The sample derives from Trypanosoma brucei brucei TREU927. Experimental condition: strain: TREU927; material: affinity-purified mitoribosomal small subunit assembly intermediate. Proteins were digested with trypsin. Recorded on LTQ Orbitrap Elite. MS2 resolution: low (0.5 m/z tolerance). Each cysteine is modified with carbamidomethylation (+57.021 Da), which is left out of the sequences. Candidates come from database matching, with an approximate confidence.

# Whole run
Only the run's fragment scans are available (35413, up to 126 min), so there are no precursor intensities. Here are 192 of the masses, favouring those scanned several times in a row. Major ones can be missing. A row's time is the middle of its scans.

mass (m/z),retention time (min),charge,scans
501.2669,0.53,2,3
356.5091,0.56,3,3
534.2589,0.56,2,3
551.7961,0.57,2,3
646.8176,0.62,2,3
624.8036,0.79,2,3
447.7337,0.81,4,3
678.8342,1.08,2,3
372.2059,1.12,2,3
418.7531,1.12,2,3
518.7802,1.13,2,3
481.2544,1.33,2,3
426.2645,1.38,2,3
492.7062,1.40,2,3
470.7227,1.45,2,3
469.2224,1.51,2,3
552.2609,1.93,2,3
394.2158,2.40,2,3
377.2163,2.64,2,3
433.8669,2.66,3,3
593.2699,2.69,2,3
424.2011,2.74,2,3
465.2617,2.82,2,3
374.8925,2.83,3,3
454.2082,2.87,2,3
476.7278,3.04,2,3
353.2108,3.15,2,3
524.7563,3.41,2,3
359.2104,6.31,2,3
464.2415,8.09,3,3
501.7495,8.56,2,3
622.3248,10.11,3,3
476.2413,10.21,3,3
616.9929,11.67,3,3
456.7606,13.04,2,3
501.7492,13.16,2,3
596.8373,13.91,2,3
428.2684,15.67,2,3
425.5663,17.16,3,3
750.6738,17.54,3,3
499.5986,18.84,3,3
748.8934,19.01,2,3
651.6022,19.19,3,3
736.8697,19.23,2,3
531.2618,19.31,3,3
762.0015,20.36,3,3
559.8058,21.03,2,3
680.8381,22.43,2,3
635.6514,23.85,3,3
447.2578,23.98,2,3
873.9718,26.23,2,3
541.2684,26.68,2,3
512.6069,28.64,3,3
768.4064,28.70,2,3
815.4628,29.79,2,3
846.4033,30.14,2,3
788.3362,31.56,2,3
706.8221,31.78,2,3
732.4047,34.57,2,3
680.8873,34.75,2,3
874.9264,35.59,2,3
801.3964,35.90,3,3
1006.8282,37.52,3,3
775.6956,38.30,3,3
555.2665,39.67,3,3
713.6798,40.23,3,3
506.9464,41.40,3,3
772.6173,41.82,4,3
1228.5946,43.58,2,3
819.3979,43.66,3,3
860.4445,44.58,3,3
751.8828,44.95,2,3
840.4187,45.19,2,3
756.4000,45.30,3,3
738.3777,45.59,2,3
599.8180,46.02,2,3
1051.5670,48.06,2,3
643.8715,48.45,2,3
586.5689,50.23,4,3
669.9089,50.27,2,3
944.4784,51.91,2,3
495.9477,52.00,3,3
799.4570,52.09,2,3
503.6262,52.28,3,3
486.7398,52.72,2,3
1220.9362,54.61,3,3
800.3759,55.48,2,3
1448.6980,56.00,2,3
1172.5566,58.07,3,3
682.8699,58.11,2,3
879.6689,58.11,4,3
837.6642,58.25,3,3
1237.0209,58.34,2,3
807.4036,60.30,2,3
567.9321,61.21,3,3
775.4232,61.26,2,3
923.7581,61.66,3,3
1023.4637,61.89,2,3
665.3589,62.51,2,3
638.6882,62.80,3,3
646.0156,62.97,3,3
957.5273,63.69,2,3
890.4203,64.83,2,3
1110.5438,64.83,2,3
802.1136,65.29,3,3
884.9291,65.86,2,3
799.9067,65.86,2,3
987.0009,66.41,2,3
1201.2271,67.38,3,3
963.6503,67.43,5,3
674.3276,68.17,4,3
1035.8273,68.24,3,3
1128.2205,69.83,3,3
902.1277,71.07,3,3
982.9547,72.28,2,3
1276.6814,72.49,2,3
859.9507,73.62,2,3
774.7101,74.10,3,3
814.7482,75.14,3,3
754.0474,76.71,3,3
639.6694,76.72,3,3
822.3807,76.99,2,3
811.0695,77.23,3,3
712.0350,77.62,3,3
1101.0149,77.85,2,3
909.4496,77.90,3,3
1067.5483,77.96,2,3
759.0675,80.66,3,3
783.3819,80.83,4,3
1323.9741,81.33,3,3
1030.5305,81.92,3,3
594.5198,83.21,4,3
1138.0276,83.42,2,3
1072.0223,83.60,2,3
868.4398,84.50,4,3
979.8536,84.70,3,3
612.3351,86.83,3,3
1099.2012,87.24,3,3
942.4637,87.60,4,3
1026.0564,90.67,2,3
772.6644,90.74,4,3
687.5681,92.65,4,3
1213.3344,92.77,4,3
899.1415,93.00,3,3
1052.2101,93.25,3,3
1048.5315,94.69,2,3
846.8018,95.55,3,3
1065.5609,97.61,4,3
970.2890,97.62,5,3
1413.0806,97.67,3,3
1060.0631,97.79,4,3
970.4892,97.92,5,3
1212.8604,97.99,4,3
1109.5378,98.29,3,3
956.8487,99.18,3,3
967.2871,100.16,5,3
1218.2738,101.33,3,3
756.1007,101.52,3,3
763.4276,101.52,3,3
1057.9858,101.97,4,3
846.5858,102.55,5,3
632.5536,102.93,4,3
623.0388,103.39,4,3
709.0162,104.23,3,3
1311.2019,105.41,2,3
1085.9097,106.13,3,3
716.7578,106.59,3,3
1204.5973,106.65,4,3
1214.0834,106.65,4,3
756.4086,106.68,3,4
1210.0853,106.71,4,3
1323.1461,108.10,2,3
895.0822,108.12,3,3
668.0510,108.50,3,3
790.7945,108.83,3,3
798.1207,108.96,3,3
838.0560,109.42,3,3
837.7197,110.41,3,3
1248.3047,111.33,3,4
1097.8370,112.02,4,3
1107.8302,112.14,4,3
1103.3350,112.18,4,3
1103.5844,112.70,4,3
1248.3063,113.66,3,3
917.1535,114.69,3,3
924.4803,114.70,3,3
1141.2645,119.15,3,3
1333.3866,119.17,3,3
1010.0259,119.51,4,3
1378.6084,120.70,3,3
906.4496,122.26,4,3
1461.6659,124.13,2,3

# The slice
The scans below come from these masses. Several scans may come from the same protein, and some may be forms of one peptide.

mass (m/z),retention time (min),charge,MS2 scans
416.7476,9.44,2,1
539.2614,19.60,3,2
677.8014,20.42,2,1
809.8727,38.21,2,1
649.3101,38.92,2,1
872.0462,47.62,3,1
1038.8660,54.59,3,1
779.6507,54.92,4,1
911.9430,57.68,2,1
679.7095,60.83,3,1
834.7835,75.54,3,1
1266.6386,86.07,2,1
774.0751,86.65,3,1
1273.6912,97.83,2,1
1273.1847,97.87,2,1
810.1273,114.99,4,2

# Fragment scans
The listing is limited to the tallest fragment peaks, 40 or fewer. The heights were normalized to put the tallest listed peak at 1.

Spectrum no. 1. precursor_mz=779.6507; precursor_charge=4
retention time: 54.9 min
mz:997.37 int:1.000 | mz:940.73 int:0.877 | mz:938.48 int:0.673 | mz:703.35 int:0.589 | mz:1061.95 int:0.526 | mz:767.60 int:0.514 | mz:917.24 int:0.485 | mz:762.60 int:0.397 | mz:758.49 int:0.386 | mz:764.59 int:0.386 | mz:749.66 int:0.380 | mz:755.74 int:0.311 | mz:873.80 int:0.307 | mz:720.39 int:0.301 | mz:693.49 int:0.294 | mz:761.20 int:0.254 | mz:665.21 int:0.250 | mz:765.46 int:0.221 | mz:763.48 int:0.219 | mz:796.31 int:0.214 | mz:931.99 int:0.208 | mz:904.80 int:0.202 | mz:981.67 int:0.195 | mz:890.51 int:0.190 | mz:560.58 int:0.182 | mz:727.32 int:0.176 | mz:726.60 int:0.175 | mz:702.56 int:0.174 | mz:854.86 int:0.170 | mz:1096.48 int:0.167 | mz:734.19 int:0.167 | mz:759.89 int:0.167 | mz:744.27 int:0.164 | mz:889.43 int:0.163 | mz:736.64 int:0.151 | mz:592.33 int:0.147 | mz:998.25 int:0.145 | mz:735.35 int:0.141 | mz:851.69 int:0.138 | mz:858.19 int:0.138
Labelled peaks: y5 at 693.49; y6 at 764.59; y8 at 938.48; y25(3+) at 917.24; b6 at 727.32; b16(2+) at 904.80; b18(2+) at 997.37; b21(3+) at 755.74; y20(3+) or b20(3+) at 726.60; y6+i at 765.46
Best match: IRPFVNPNPEKGETDIGQLASSAFLEER via the M+1 peak
Certainty: 45%
Competing matches: IRPFVNPN(deam)PEKGETDIGQLASSAFLEER, 15%; IRPFVNPNPEKGETDIGQ(deam)LASSAFLEER, 5%; anything else, 35%

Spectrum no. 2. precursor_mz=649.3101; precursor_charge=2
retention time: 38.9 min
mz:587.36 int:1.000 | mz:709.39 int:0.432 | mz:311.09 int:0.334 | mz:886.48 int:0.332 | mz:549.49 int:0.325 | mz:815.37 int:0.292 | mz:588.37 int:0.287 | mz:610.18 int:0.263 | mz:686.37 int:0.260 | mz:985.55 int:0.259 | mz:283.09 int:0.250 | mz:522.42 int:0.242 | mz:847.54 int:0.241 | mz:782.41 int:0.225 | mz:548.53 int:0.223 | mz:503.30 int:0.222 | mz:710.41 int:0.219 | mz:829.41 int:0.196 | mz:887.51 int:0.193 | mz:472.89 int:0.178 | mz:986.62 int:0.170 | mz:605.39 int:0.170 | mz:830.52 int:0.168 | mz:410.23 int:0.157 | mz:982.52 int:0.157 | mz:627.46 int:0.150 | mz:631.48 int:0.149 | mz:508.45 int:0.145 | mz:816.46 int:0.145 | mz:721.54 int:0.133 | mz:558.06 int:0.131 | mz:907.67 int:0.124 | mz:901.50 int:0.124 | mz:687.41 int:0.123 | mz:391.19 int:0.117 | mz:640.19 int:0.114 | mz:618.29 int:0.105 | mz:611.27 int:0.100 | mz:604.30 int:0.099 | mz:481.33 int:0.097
Labelled peaks: y3 at 391.19; y4 at 522.42; y6 at 782.41; y8 at 982.52; y9(2+) at 548.53; b8 at 907.67; b6-18 at 627.46
Best match: TTLSLEMMSER
Certainty: 90%

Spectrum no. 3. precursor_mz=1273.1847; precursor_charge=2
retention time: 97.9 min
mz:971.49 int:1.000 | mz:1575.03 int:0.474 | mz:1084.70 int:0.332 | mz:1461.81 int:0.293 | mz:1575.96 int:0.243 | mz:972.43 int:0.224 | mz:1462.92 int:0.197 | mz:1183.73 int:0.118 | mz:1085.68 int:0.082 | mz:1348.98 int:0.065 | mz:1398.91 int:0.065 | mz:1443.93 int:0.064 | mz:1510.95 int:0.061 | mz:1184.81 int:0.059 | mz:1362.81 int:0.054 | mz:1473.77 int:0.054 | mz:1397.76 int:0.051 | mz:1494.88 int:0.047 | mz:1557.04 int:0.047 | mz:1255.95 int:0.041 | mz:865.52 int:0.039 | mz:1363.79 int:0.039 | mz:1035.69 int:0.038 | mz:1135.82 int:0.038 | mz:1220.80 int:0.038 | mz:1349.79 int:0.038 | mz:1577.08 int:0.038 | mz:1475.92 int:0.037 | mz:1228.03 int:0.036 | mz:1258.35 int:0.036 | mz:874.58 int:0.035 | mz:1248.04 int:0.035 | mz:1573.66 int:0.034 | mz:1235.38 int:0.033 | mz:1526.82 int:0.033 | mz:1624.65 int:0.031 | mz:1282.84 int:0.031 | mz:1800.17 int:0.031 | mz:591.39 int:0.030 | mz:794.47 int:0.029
Labelled peaks: y8 at 874.58; y9 at 971.49; y10 at 1084.70; y11 at 1183.73; y12 at 1282.84; y13 at 1397.76; y14 at 1510.95; b9 at 1035.69; b12 at 1362.81; b13 at 1461.81; b14 at 1575.03; b13-18 at 1443.93; b14-18 at 1557.04; y9+i at 972.43; y10+i at 1085.68; y11+i at 1184.81; b12+i at 1363.79; b13+i at 1462.92; b14+i at 1575.96
Best match: IFLQYADALLDVVIPGEEGIVDR
Certainty: 90%

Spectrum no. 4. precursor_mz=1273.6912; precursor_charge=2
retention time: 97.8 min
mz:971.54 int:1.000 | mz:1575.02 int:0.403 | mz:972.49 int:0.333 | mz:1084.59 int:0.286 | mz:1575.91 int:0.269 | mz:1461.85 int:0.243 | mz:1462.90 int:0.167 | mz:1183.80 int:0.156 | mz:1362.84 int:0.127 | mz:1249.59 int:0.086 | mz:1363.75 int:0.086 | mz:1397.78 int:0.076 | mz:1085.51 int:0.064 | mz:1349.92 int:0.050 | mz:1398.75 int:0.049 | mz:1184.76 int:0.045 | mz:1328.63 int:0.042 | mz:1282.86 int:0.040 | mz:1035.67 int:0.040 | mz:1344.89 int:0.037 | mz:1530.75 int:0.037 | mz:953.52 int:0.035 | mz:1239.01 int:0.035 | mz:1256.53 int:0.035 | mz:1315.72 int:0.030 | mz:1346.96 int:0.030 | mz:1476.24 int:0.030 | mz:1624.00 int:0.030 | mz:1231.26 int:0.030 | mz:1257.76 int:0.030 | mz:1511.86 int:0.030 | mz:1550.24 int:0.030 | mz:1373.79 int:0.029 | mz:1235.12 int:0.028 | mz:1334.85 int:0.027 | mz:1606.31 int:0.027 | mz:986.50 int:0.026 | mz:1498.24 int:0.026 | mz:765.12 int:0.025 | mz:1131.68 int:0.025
Labelled peaks: y9 at 971.54; y10 at 1084.59; y11 at 1183.80; y12 at 1282.86; y13 at 1397.78; y15 at 1624.00; b9 at 1035.67; b12 at 1362.84; b13 at 1461.85; b14 at 1575.02; y9-18 at 953.52; b10-17 at 1131.68; b12-18 at 1344.89; a12 at 1334.85; y9+i at 972.49; y10+i at 1085.51; y11+i at 1184.76; b12+i at 1363.75; y13+i at 1398.75; b13+i at 1462.90; b14+i at 1575.91
Best match: IFLQYADALLDVVIPGEEGIVDR via the M+1 peak
Certainty: 90%

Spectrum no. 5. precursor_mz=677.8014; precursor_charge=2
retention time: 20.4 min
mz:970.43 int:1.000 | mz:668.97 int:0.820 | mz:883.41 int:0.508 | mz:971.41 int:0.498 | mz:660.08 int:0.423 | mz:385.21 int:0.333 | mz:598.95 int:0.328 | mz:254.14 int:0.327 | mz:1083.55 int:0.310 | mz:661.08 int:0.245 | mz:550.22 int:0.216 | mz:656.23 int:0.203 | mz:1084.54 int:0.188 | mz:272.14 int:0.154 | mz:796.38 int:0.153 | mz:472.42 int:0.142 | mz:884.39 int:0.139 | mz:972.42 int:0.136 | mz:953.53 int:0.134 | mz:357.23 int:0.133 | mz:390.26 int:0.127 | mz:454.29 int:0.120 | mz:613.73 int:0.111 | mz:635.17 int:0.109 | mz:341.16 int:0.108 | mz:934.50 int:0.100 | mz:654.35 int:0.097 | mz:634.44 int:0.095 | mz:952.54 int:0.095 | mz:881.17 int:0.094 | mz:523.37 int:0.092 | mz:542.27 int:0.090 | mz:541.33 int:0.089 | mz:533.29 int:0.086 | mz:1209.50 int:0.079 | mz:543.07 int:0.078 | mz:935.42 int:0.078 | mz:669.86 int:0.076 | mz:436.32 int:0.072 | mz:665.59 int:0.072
Labelled peaks: y3 at 390.26; y4 at 550.22; y6 at 796.38; y7 at 883.41; y8 at 970.43; y9 at 1083.55; y9(2+) at 542.27; y10(2+) at 598.95; b3 at 272.14; b4 at 385.21; b5 at 472.42; b3-18 at 254.14; b5-18 at 454.29; b6-18 at 541.33; a4 at 357.23; y4-17 or y9-18(2+) at 533.29; parent-18(2+) at 668.97; y7+i at 884.39; y8+i at 971.41; y9+i at 1084.54
Best match: ASILSSDMCENK
Certainty: 99%

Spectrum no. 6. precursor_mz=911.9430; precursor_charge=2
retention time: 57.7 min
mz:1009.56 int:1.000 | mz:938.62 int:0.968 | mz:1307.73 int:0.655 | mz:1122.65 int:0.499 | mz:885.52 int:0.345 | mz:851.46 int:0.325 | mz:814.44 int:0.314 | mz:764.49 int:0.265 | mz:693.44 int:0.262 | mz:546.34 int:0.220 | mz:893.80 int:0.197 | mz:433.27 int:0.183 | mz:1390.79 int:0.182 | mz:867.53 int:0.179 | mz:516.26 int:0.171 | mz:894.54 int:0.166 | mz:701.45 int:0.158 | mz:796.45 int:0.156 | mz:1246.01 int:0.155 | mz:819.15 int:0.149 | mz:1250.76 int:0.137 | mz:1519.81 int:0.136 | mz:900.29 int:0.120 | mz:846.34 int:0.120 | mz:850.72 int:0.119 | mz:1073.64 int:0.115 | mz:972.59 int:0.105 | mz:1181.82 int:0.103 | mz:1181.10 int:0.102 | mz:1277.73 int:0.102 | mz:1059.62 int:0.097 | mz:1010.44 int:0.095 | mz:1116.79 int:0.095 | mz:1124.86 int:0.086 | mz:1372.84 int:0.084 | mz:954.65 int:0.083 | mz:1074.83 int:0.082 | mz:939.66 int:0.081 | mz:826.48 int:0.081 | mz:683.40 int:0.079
Labelled peaks: y3 at 433.27; y4 at 546.34; y5 at 693.44; y6 at 764.49; y7 at 851.46; y8 at 938.62; y9 at 1009.56; y10 at 1122.65; y11 at 1250.76; y12 at 1307.73; y15(2+) at 819.15; b5 at 516.26; b7 at 701.45; b8 at 814.44; b9 at 885.52; b10 at 972.59; b11 at 1059.62; b13 at 1277.73; b14 at 1390.79; b15 at 1519.81; b7-18 at 683.40; b8-18 at 796.45; b9-18 at 867.53; b14-18 at 1372.84; y8+i at 939.66; y9+i at 1010.44
Best match: GETDIGQLASSAFLEER
Certainty: 99%

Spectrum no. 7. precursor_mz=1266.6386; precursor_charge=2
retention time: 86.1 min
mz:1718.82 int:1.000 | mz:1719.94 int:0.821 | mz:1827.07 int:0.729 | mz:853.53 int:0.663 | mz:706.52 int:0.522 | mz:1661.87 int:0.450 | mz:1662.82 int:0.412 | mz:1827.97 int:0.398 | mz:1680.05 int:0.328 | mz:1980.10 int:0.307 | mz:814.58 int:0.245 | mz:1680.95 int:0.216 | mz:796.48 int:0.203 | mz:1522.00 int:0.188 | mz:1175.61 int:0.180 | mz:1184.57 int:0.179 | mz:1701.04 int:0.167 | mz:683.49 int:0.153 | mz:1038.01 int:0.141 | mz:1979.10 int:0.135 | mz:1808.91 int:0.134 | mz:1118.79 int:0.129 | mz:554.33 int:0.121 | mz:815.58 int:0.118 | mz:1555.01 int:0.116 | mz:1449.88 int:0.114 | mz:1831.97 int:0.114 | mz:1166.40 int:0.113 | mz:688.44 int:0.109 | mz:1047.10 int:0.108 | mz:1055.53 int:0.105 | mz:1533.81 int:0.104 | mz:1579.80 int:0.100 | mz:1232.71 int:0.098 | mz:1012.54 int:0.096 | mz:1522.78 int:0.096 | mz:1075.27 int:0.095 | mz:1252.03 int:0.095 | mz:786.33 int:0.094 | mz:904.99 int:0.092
Labelled peaks: y7 at 706.52; y8 at 853.53; y14 at 1449.88; y16 at 1661.87; y17 at 1718.82; y18 at 1831.97; y19 at 1979.10; b5 at 554.33; b7 at 814.58; b14 at 1522.00; b16 at 1680.05; b17 at 1827.07; y7-18 at 688.44; b6-18 at 683.49; b7-18 at 796.48; b17-18 at 1808.91; b7+i at 815.58; y16+i at 1662.82; b16+i at 1680.95; y17+i at 1719.94; b17+i at 1827.97
Best match: TPEIIFLGPDEHTAGTFPSVGSLF
Certainty: 90%

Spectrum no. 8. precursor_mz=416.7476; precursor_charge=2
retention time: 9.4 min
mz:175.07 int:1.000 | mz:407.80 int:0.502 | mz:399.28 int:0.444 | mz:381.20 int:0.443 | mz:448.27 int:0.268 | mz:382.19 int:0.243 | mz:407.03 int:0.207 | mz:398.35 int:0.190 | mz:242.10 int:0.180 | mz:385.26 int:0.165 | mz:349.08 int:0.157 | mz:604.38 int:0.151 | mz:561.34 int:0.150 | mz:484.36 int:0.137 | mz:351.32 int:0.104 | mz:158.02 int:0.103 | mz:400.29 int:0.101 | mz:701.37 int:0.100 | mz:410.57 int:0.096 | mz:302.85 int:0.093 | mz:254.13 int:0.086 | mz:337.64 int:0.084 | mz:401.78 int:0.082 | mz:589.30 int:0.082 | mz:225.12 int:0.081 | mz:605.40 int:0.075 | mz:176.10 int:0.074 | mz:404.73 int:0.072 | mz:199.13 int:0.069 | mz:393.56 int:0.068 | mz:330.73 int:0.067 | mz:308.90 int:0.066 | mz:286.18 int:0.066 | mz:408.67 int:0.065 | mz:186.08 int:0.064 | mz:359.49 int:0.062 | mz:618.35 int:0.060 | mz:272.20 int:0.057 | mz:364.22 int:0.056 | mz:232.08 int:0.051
Labelled peaks: y1 at 175.07; y3 at 349.08; y4 at 448.27; y5 at 561.34; y6(2+) at 337.64; b3 at 272.20; b4 at 385.26; b5 at 484.36; y1-17 at 158.02; b3-18 at 254.13; parent-18(2+) at 407.80
Best match: GTILVSSR
Certainty: 99%

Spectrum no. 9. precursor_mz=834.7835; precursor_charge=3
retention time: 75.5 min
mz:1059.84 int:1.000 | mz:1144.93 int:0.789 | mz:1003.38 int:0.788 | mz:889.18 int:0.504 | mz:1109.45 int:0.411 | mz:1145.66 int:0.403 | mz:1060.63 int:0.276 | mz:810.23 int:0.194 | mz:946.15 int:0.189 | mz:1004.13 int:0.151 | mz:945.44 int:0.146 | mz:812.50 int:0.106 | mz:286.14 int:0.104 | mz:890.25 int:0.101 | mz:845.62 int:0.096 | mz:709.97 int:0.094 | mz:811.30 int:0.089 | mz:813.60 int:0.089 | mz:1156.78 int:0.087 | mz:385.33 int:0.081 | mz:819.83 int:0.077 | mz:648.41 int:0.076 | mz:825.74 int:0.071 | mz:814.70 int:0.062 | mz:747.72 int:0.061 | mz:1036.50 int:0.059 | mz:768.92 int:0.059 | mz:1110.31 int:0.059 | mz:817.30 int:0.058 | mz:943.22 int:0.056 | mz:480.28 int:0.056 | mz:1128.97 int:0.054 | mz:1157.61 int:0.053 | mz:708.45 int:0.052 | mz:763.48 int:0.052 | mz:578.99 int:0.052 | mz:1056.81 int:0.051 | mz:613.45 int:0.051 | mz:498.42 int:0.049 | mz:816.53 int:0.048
Labelled peaks: y10 at 1156.78; y10(2+) at 578.99; y12(2+) at 709.97; y14(2+) at 810.23; y15(2+) at 845.62; y16(2+) at 889.18; y17(2+) at 945.44; y18(2+) at 1003.38; y20(2+) at 1109.45; y21(2+) at 1144.93; b3 at 286.14; b4 at 385.33; b5 at 498.42; b6 at 613.45; b5-18 at 480.28; b7-18 at 708.45; y19(2+) or y9 at 1059.84; y10+i at 1157.61
Best match: TLAVLDISASLFDPEGLNKEELK
Certainty: 99%

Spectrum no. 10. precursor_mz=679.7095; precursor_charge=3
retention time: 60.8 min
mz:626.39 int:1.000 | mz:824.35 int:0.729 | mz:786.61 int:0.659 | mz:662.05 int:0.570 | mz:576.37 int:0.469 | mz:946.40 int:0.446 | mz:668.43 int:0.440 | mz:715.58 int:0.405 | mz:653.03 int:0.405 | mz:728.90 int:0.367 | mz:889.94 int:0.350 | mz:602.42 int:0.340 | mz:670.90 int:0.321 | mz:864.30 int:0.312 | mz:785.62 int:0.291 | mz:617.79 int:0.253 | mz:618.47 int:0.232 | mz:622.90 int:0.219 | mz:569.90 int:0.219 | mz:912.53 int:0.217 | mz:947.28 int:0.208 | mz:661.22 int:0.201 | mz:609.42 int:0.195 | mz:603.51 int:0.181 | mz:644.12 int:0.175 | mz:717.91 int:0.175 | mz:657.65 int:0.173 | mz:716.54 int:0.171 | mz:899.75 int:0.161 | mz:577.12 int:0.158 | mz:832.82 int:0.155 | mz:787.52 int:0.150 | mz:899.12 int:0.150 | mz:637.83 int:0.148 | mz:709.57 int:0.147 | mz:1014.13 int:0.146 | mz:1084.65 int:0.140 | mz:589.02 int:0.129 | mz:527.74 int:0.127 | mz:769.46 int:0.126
Labelled peaks: y5 at 602.42; y6 at 715.58; y7 at 786.61; y8 at 899.75; y10(2+) at 589.02; b5 at 618.47; b9(2+) at 569.90; b10(2+) at 626.39; b11(2+) at 662.05; b15(2+) at 889.94; b16(2+) at 946.40; b11-18(2+) at 653.03; b12-18(2+) at 709.57; y6+i at 716.54; y7+i at 787.52
Best match: RSVFQENYNLALTQLLK
Certainty: 99%

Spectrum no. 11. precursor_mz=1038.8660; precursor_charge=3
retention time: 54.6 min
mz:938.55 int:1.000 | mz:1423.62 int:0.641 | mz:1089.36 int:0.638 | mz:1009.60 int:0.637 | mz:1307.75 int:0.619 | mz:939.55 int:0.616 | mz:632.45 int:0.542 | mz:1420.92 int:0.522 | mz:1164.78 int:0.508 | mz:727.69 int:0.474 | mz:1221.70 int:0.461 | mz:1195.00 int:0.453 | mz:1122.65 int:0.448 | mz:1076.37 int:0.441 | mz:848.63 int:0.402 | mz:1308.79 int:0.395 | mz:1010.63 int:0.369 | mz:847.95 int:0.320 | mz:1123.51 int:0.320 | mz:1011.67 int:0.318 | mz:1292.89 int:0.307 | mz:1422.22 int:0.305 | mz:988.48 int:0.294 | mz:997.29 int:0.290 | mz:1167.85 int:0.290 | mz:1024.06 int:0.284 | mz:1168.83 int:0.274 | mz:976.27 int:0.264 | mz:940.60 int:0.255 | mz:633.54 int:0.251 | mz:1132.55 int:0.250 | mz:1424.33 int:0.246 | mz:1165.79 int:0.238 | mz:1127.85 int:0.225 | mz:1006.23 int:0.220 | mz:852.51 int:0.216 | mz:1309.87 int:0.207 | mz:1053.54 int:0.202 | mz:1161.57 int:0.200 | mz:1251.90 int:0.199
Compared with scan 6, this peptide measures about 1291.70 Da heavier. Shared peaks include that scan's y9, y10 and y12.
Labelled peaks: y9 at 1009.60; y10 at 1122.65; y12 at 1307.75; y13 at 1420.92; y18(2+) at 976.27; y22(2+) at 1195.00; y23(2+) at 1251.90; y26(2+) at 1423.62; b6 at 727.69; b10 at 1164.78; b11 at 1292.89; b15(2+) at 847.95; b18(2+) at 997.29; b19(2+) at 1053.54; b21(2+) at 1132.55; y8 or b8 at 938.55; b18-18(2+) or b18-17(2+) at 988.48; y20(2+) or b20(2+) at 1089.36; y9+i at 1010.63; y10+i at 1123.51; b10+i at 1165.79; y12+i at 1308.79
Best match: IRPFVNPNPEKGETDIGQLASSAFLEER
Certainty: 90%

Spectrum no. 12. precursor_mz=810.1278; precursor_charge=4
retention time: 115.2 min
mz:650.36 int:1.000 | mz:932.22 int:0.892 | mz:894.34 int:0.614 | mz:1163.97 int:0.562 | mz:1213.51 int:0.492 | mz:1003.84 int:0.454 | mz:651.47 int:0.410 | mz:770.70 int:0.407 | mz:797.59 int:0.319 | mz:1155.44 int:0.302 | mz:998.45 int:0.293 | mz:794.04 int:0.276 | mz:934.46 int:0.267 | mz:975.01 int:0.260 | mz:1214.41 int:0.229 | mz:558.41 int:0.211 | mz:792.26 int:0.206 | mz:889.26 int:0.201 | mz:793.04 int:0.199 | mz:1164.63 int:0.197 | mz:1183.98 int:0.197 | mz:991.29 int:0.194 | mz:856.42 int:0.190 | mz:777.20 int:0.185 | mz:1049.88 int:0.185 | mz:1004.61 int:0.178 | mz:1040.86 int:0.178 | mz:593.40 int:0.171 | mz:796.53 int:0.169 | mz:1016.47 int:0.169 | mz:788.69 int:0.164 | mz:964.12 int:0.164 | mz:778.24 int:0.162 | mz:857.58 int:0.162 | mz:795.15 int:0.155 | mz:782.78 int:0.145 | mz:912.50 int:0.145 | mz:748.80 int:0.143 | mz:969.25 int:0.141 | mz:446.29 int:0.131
Labelled peaks: y8 at 796.53; y20(2+) at 934.46; y21(2+) at 991.29; b8 at 797.59; b17(2+) at 794.04
Best match: LWALAQGGGDGDDDGSAVPASNGTTKSGSVFSGR
Certainty: 55%
Competing matches: anything else, 45%

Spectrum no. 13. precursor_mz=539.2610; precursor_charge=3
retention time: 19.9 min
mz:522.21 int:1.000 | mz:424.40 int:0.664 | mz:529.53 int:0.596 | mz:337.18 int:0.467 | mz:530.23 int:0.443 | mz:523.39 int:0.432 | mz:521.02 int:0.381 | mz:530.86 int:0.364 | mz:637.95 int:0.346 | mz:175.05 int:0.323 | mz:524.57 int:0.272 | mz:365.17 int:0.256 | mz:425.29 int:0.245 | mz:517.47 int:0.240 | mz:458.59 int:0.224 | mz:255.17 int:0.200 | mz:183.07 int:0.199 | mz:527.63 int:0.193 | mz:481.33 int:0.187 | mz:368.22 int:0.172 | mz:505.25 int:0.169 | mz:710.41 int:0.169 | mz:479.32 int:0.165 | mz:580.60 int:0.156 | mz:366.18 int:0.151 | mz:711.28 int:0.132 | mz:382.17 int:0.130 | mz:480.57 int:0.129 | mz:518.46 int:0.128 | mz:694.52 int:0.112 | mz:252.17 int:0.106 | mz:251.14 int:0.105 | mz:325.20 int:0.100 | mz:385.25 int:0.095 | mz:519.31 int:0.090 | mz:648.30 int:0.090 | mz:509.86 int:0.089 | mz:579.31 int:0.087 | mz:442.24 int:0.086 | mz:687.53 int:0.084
Labelled peaks: none
Best match: no reliable match

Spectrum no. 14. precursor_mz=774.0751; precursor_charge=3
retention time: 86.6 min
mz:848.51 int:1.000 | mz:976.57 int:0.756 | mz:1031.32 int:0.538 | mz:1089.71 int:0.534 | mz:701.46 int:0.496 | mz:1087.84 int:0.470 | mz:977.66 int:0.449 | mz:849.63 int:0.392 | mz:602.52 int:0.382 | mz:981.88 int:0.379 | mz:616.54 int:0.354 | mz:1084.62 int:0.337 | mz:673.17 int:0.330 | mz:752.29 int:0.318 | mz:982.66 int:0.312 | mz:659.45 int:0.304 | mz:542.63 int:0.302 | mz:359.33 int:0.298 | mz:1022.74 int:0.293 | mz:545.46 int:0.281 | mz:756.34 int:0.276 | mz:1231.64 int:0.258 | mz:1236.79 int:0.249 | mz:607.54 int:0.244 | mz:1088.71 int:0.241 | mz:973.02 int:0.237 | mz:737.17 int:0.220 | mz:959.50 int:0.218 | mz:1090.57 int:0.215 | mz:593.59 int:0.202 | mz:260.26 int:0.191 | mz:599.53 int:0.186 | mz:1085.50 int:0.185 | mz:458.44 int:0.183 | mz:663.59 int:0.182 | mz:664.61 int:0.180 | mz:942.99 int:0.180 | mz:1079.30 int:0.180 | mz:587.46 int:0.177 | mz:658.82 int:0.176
Labelled peaks: y2 at 260.26; y3 at 359.33; y4 at 458.44; y5 at 587.46; y6 at 701.46; y7 at 848.51; y8 at 976.57; y9 at 1089.71; y9(2+) at 545.46; y10 at 1236.79; b7 at 752.29; b10 at 1084.62; b10(2+) at 542.63; b11 at 1231.64; b11(2+) at 616.54; b12(2+) at 673.17; b13(2+) at 737.17; b17(2+) at 981.88; b18(2+) at 1031.32; b19(2+) at 1087.84; y8-17 at 959.50; b11-18(2+) at 607.54; y7+i at 849.63; y8+i at 977.66; b10+i at 1085.50; y9+i at 1090.57
Best match: SEHDLGIFNAFLQFNEVVLK
Certainty: 90%

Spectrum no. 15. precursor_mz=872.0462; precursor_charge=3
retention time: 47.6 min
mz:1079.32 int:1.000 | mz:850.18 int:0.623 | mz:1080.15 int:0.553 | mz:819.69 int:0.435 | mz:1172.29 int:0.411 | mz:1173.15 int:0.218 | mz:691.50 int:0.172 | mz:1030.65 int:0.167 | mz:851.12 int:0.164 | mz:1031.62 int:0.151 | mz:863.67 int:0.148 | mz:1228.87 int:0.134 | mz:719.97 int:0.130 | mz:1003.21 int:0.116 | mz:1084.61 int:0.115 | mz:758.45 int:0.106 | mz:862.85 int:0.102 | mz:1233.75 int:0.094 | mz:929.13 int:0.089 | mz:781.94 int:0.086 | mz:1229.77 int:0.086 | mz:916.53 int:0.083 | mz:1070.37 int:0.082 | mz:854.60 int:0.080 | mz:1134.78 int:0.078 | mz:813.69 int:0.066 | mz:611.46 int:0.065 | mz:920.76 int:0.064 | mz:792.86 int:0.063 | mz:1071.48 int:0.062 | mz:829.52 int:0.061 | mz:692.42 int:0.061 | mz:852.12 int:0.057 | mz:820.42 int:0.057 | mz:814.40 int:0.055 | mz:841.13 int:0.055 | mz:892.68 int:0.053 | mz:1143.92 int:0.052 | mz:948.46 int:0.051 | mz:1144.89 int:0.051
Labelled peaks: y4 at 611.46; y5 at 758.45; y6 at 829.52; y7 at 916.53; y10 at 1233.75; y14(2+) at 892.68; y16(2+) at 1030.65; y17(2+) at 1079.32; y17(3+) at 719.97; y18(2+) at 1143.92; y19(2+) at 1172.29; y19(3+) at 781.94; y20(2+) at 1228.87; y20(3+) at 819.69; b12(2+) at 691.50; b15(2+) at 850.18; b17(2+) at 929.13; y18-18(2+) at 1134.78; b15-18(2+) at 841.13
Best match: SALGEPFEHFHESDDSAFYICR
Certainty: 99%

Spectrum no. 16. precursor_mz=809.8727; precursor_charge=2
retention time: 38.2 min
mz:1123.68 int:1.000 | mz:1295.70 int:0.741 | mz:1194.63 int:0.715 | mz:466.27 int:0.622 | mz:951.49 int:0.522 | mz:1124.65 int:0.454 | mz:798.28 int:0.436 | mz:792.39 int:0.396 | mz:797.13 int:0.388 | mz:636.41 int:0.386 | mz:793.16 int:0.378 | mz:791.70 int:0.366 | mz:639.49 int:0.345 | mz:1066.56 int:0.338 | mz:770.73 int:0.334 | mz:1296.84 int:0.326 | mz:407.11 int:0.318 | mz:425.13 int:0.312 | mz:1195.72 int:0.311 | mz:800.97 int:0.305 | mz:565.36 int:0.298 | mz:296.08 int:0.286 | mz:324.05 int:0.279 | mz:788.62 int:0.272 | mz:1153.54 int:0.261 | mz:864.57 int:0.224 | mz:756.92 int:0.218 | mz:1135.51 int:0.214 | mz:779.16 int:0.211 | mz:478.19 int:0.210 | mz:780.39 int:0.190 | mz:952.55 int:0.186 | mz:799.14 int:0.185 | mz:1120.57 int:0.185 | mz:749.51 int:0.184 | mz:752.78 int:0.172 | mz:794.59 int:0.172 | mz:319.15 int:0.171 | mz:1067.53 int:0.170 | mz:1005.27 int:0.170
Labelled peaks: y3 at 319.15; y4 at 466.27; y5 at 565.36; y6 at 636.41; y7 at 749.51; y8 at 864.57; y9 at 951.49; y10 at 1066.56; y11 at 1123.68; y12 at 1194.63; y13 at 1295.70; b2 at 324.05; b3 at 425.13; b11 at 1153.54; b3-18 at 407.11; b4-18 at 478.19; b11-18 at 1135.51; a2 at 296.08; parent-18(2+) at 800.97; y9+i at 952.55; y10+i at 1067.53; y11+i at 1124.65; y12+i at 1195.72; y13+i at 1296.84
Best match: CYTAGDSDIAVFTAK
Certainty: 99%

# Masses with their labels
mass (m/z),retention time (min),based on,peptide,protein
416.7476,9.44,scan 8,GTILVSSR,NAD-specific glutamate dehydrogenase (Q38EX6)
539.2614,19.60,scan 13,not assigned,-
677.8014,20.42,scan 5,ASILSSDMCENK,NAD-specific glutamate dehydrogenase (Q38EX6)
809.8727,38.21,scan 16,CYTAGDSDIAVFTAK,NAD-specific glutamate dehydrogenase (Q38EX6)
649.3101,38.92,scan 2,TTLSLEMMSER,NAD-specific glutamate dehydrogenase (Q38EX6)
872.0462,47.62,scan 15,SALGEPFEHFHESDDSAFYICR,NAD-specific glutamate dehydrogenase (Q38EX6)
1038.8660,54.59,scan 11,IRPFVNPNPEKGETDIGQLASSAFLEER,NAD-specific glutamate dehydrogenase (Q38EX6)
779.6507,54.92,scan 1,IRPFVNPNPEKGETDIGQLASSAFLEER via the M+1 peak (only a guess),"NAD-specific glutamate dehydrogenase (Q38EX6), if the peptide is right"
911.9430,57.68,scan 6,GETDIGQLASSAFLEER,NAD-specific glutamate dehydrogenase (Q38EX6)
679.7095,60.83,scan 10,RSVFQENYNLALTQLLK,NAD-specific glutamate dehydrogenase (Q38EX6)
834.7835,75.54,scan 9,TLAVLDISASLFDPEGLNKEELK,NAD-specific glutamate dehydrogenase (Q38EX6)
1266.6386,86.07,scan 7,TPEIIFLGPDEHTAGTFPSVGSLF,NAD-specific glutamate dehydrogenase (Q38EX6)
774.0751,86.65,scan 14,SEHDLGIFNAFLQFNEVVLK,NAD-specific glutamate dehydrogenase (Q38EX6)
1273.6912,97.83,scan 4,IFLQYADALLDVVIPGEEGIVDR via the M+1 peak,NAD-specific glutamate dehydrogenase (Q38EX6)
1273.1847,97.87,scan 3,IFLQYADALLDVVIPGEEGIVDR,NAD-specific glutamate dehydrogenase (Q38EX6)
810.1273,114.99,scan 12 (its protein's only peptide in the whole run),LWALAQGGGDGDDDGSAVPASNGTTKSGSVFSGR (uncertain),"Tb08.29O4.110, if the peptide is right (rests on one peptide)"

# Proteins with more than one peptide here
- Scans 2, 3, 4, 5, 6, 7, 8, 9, 10, 11, 14, 15 and 16: 12 peptides of NAD-specific glutamate dehydrogenase (Tb09.160.4310, Q38EX6). These scans cover residues 88-109, 140-182, 346-356, 402-421, 491-507, 518-525, 538-560, 563-586, 663-685 and 908-919 of its 992 residues. Scan 1 may belong here too.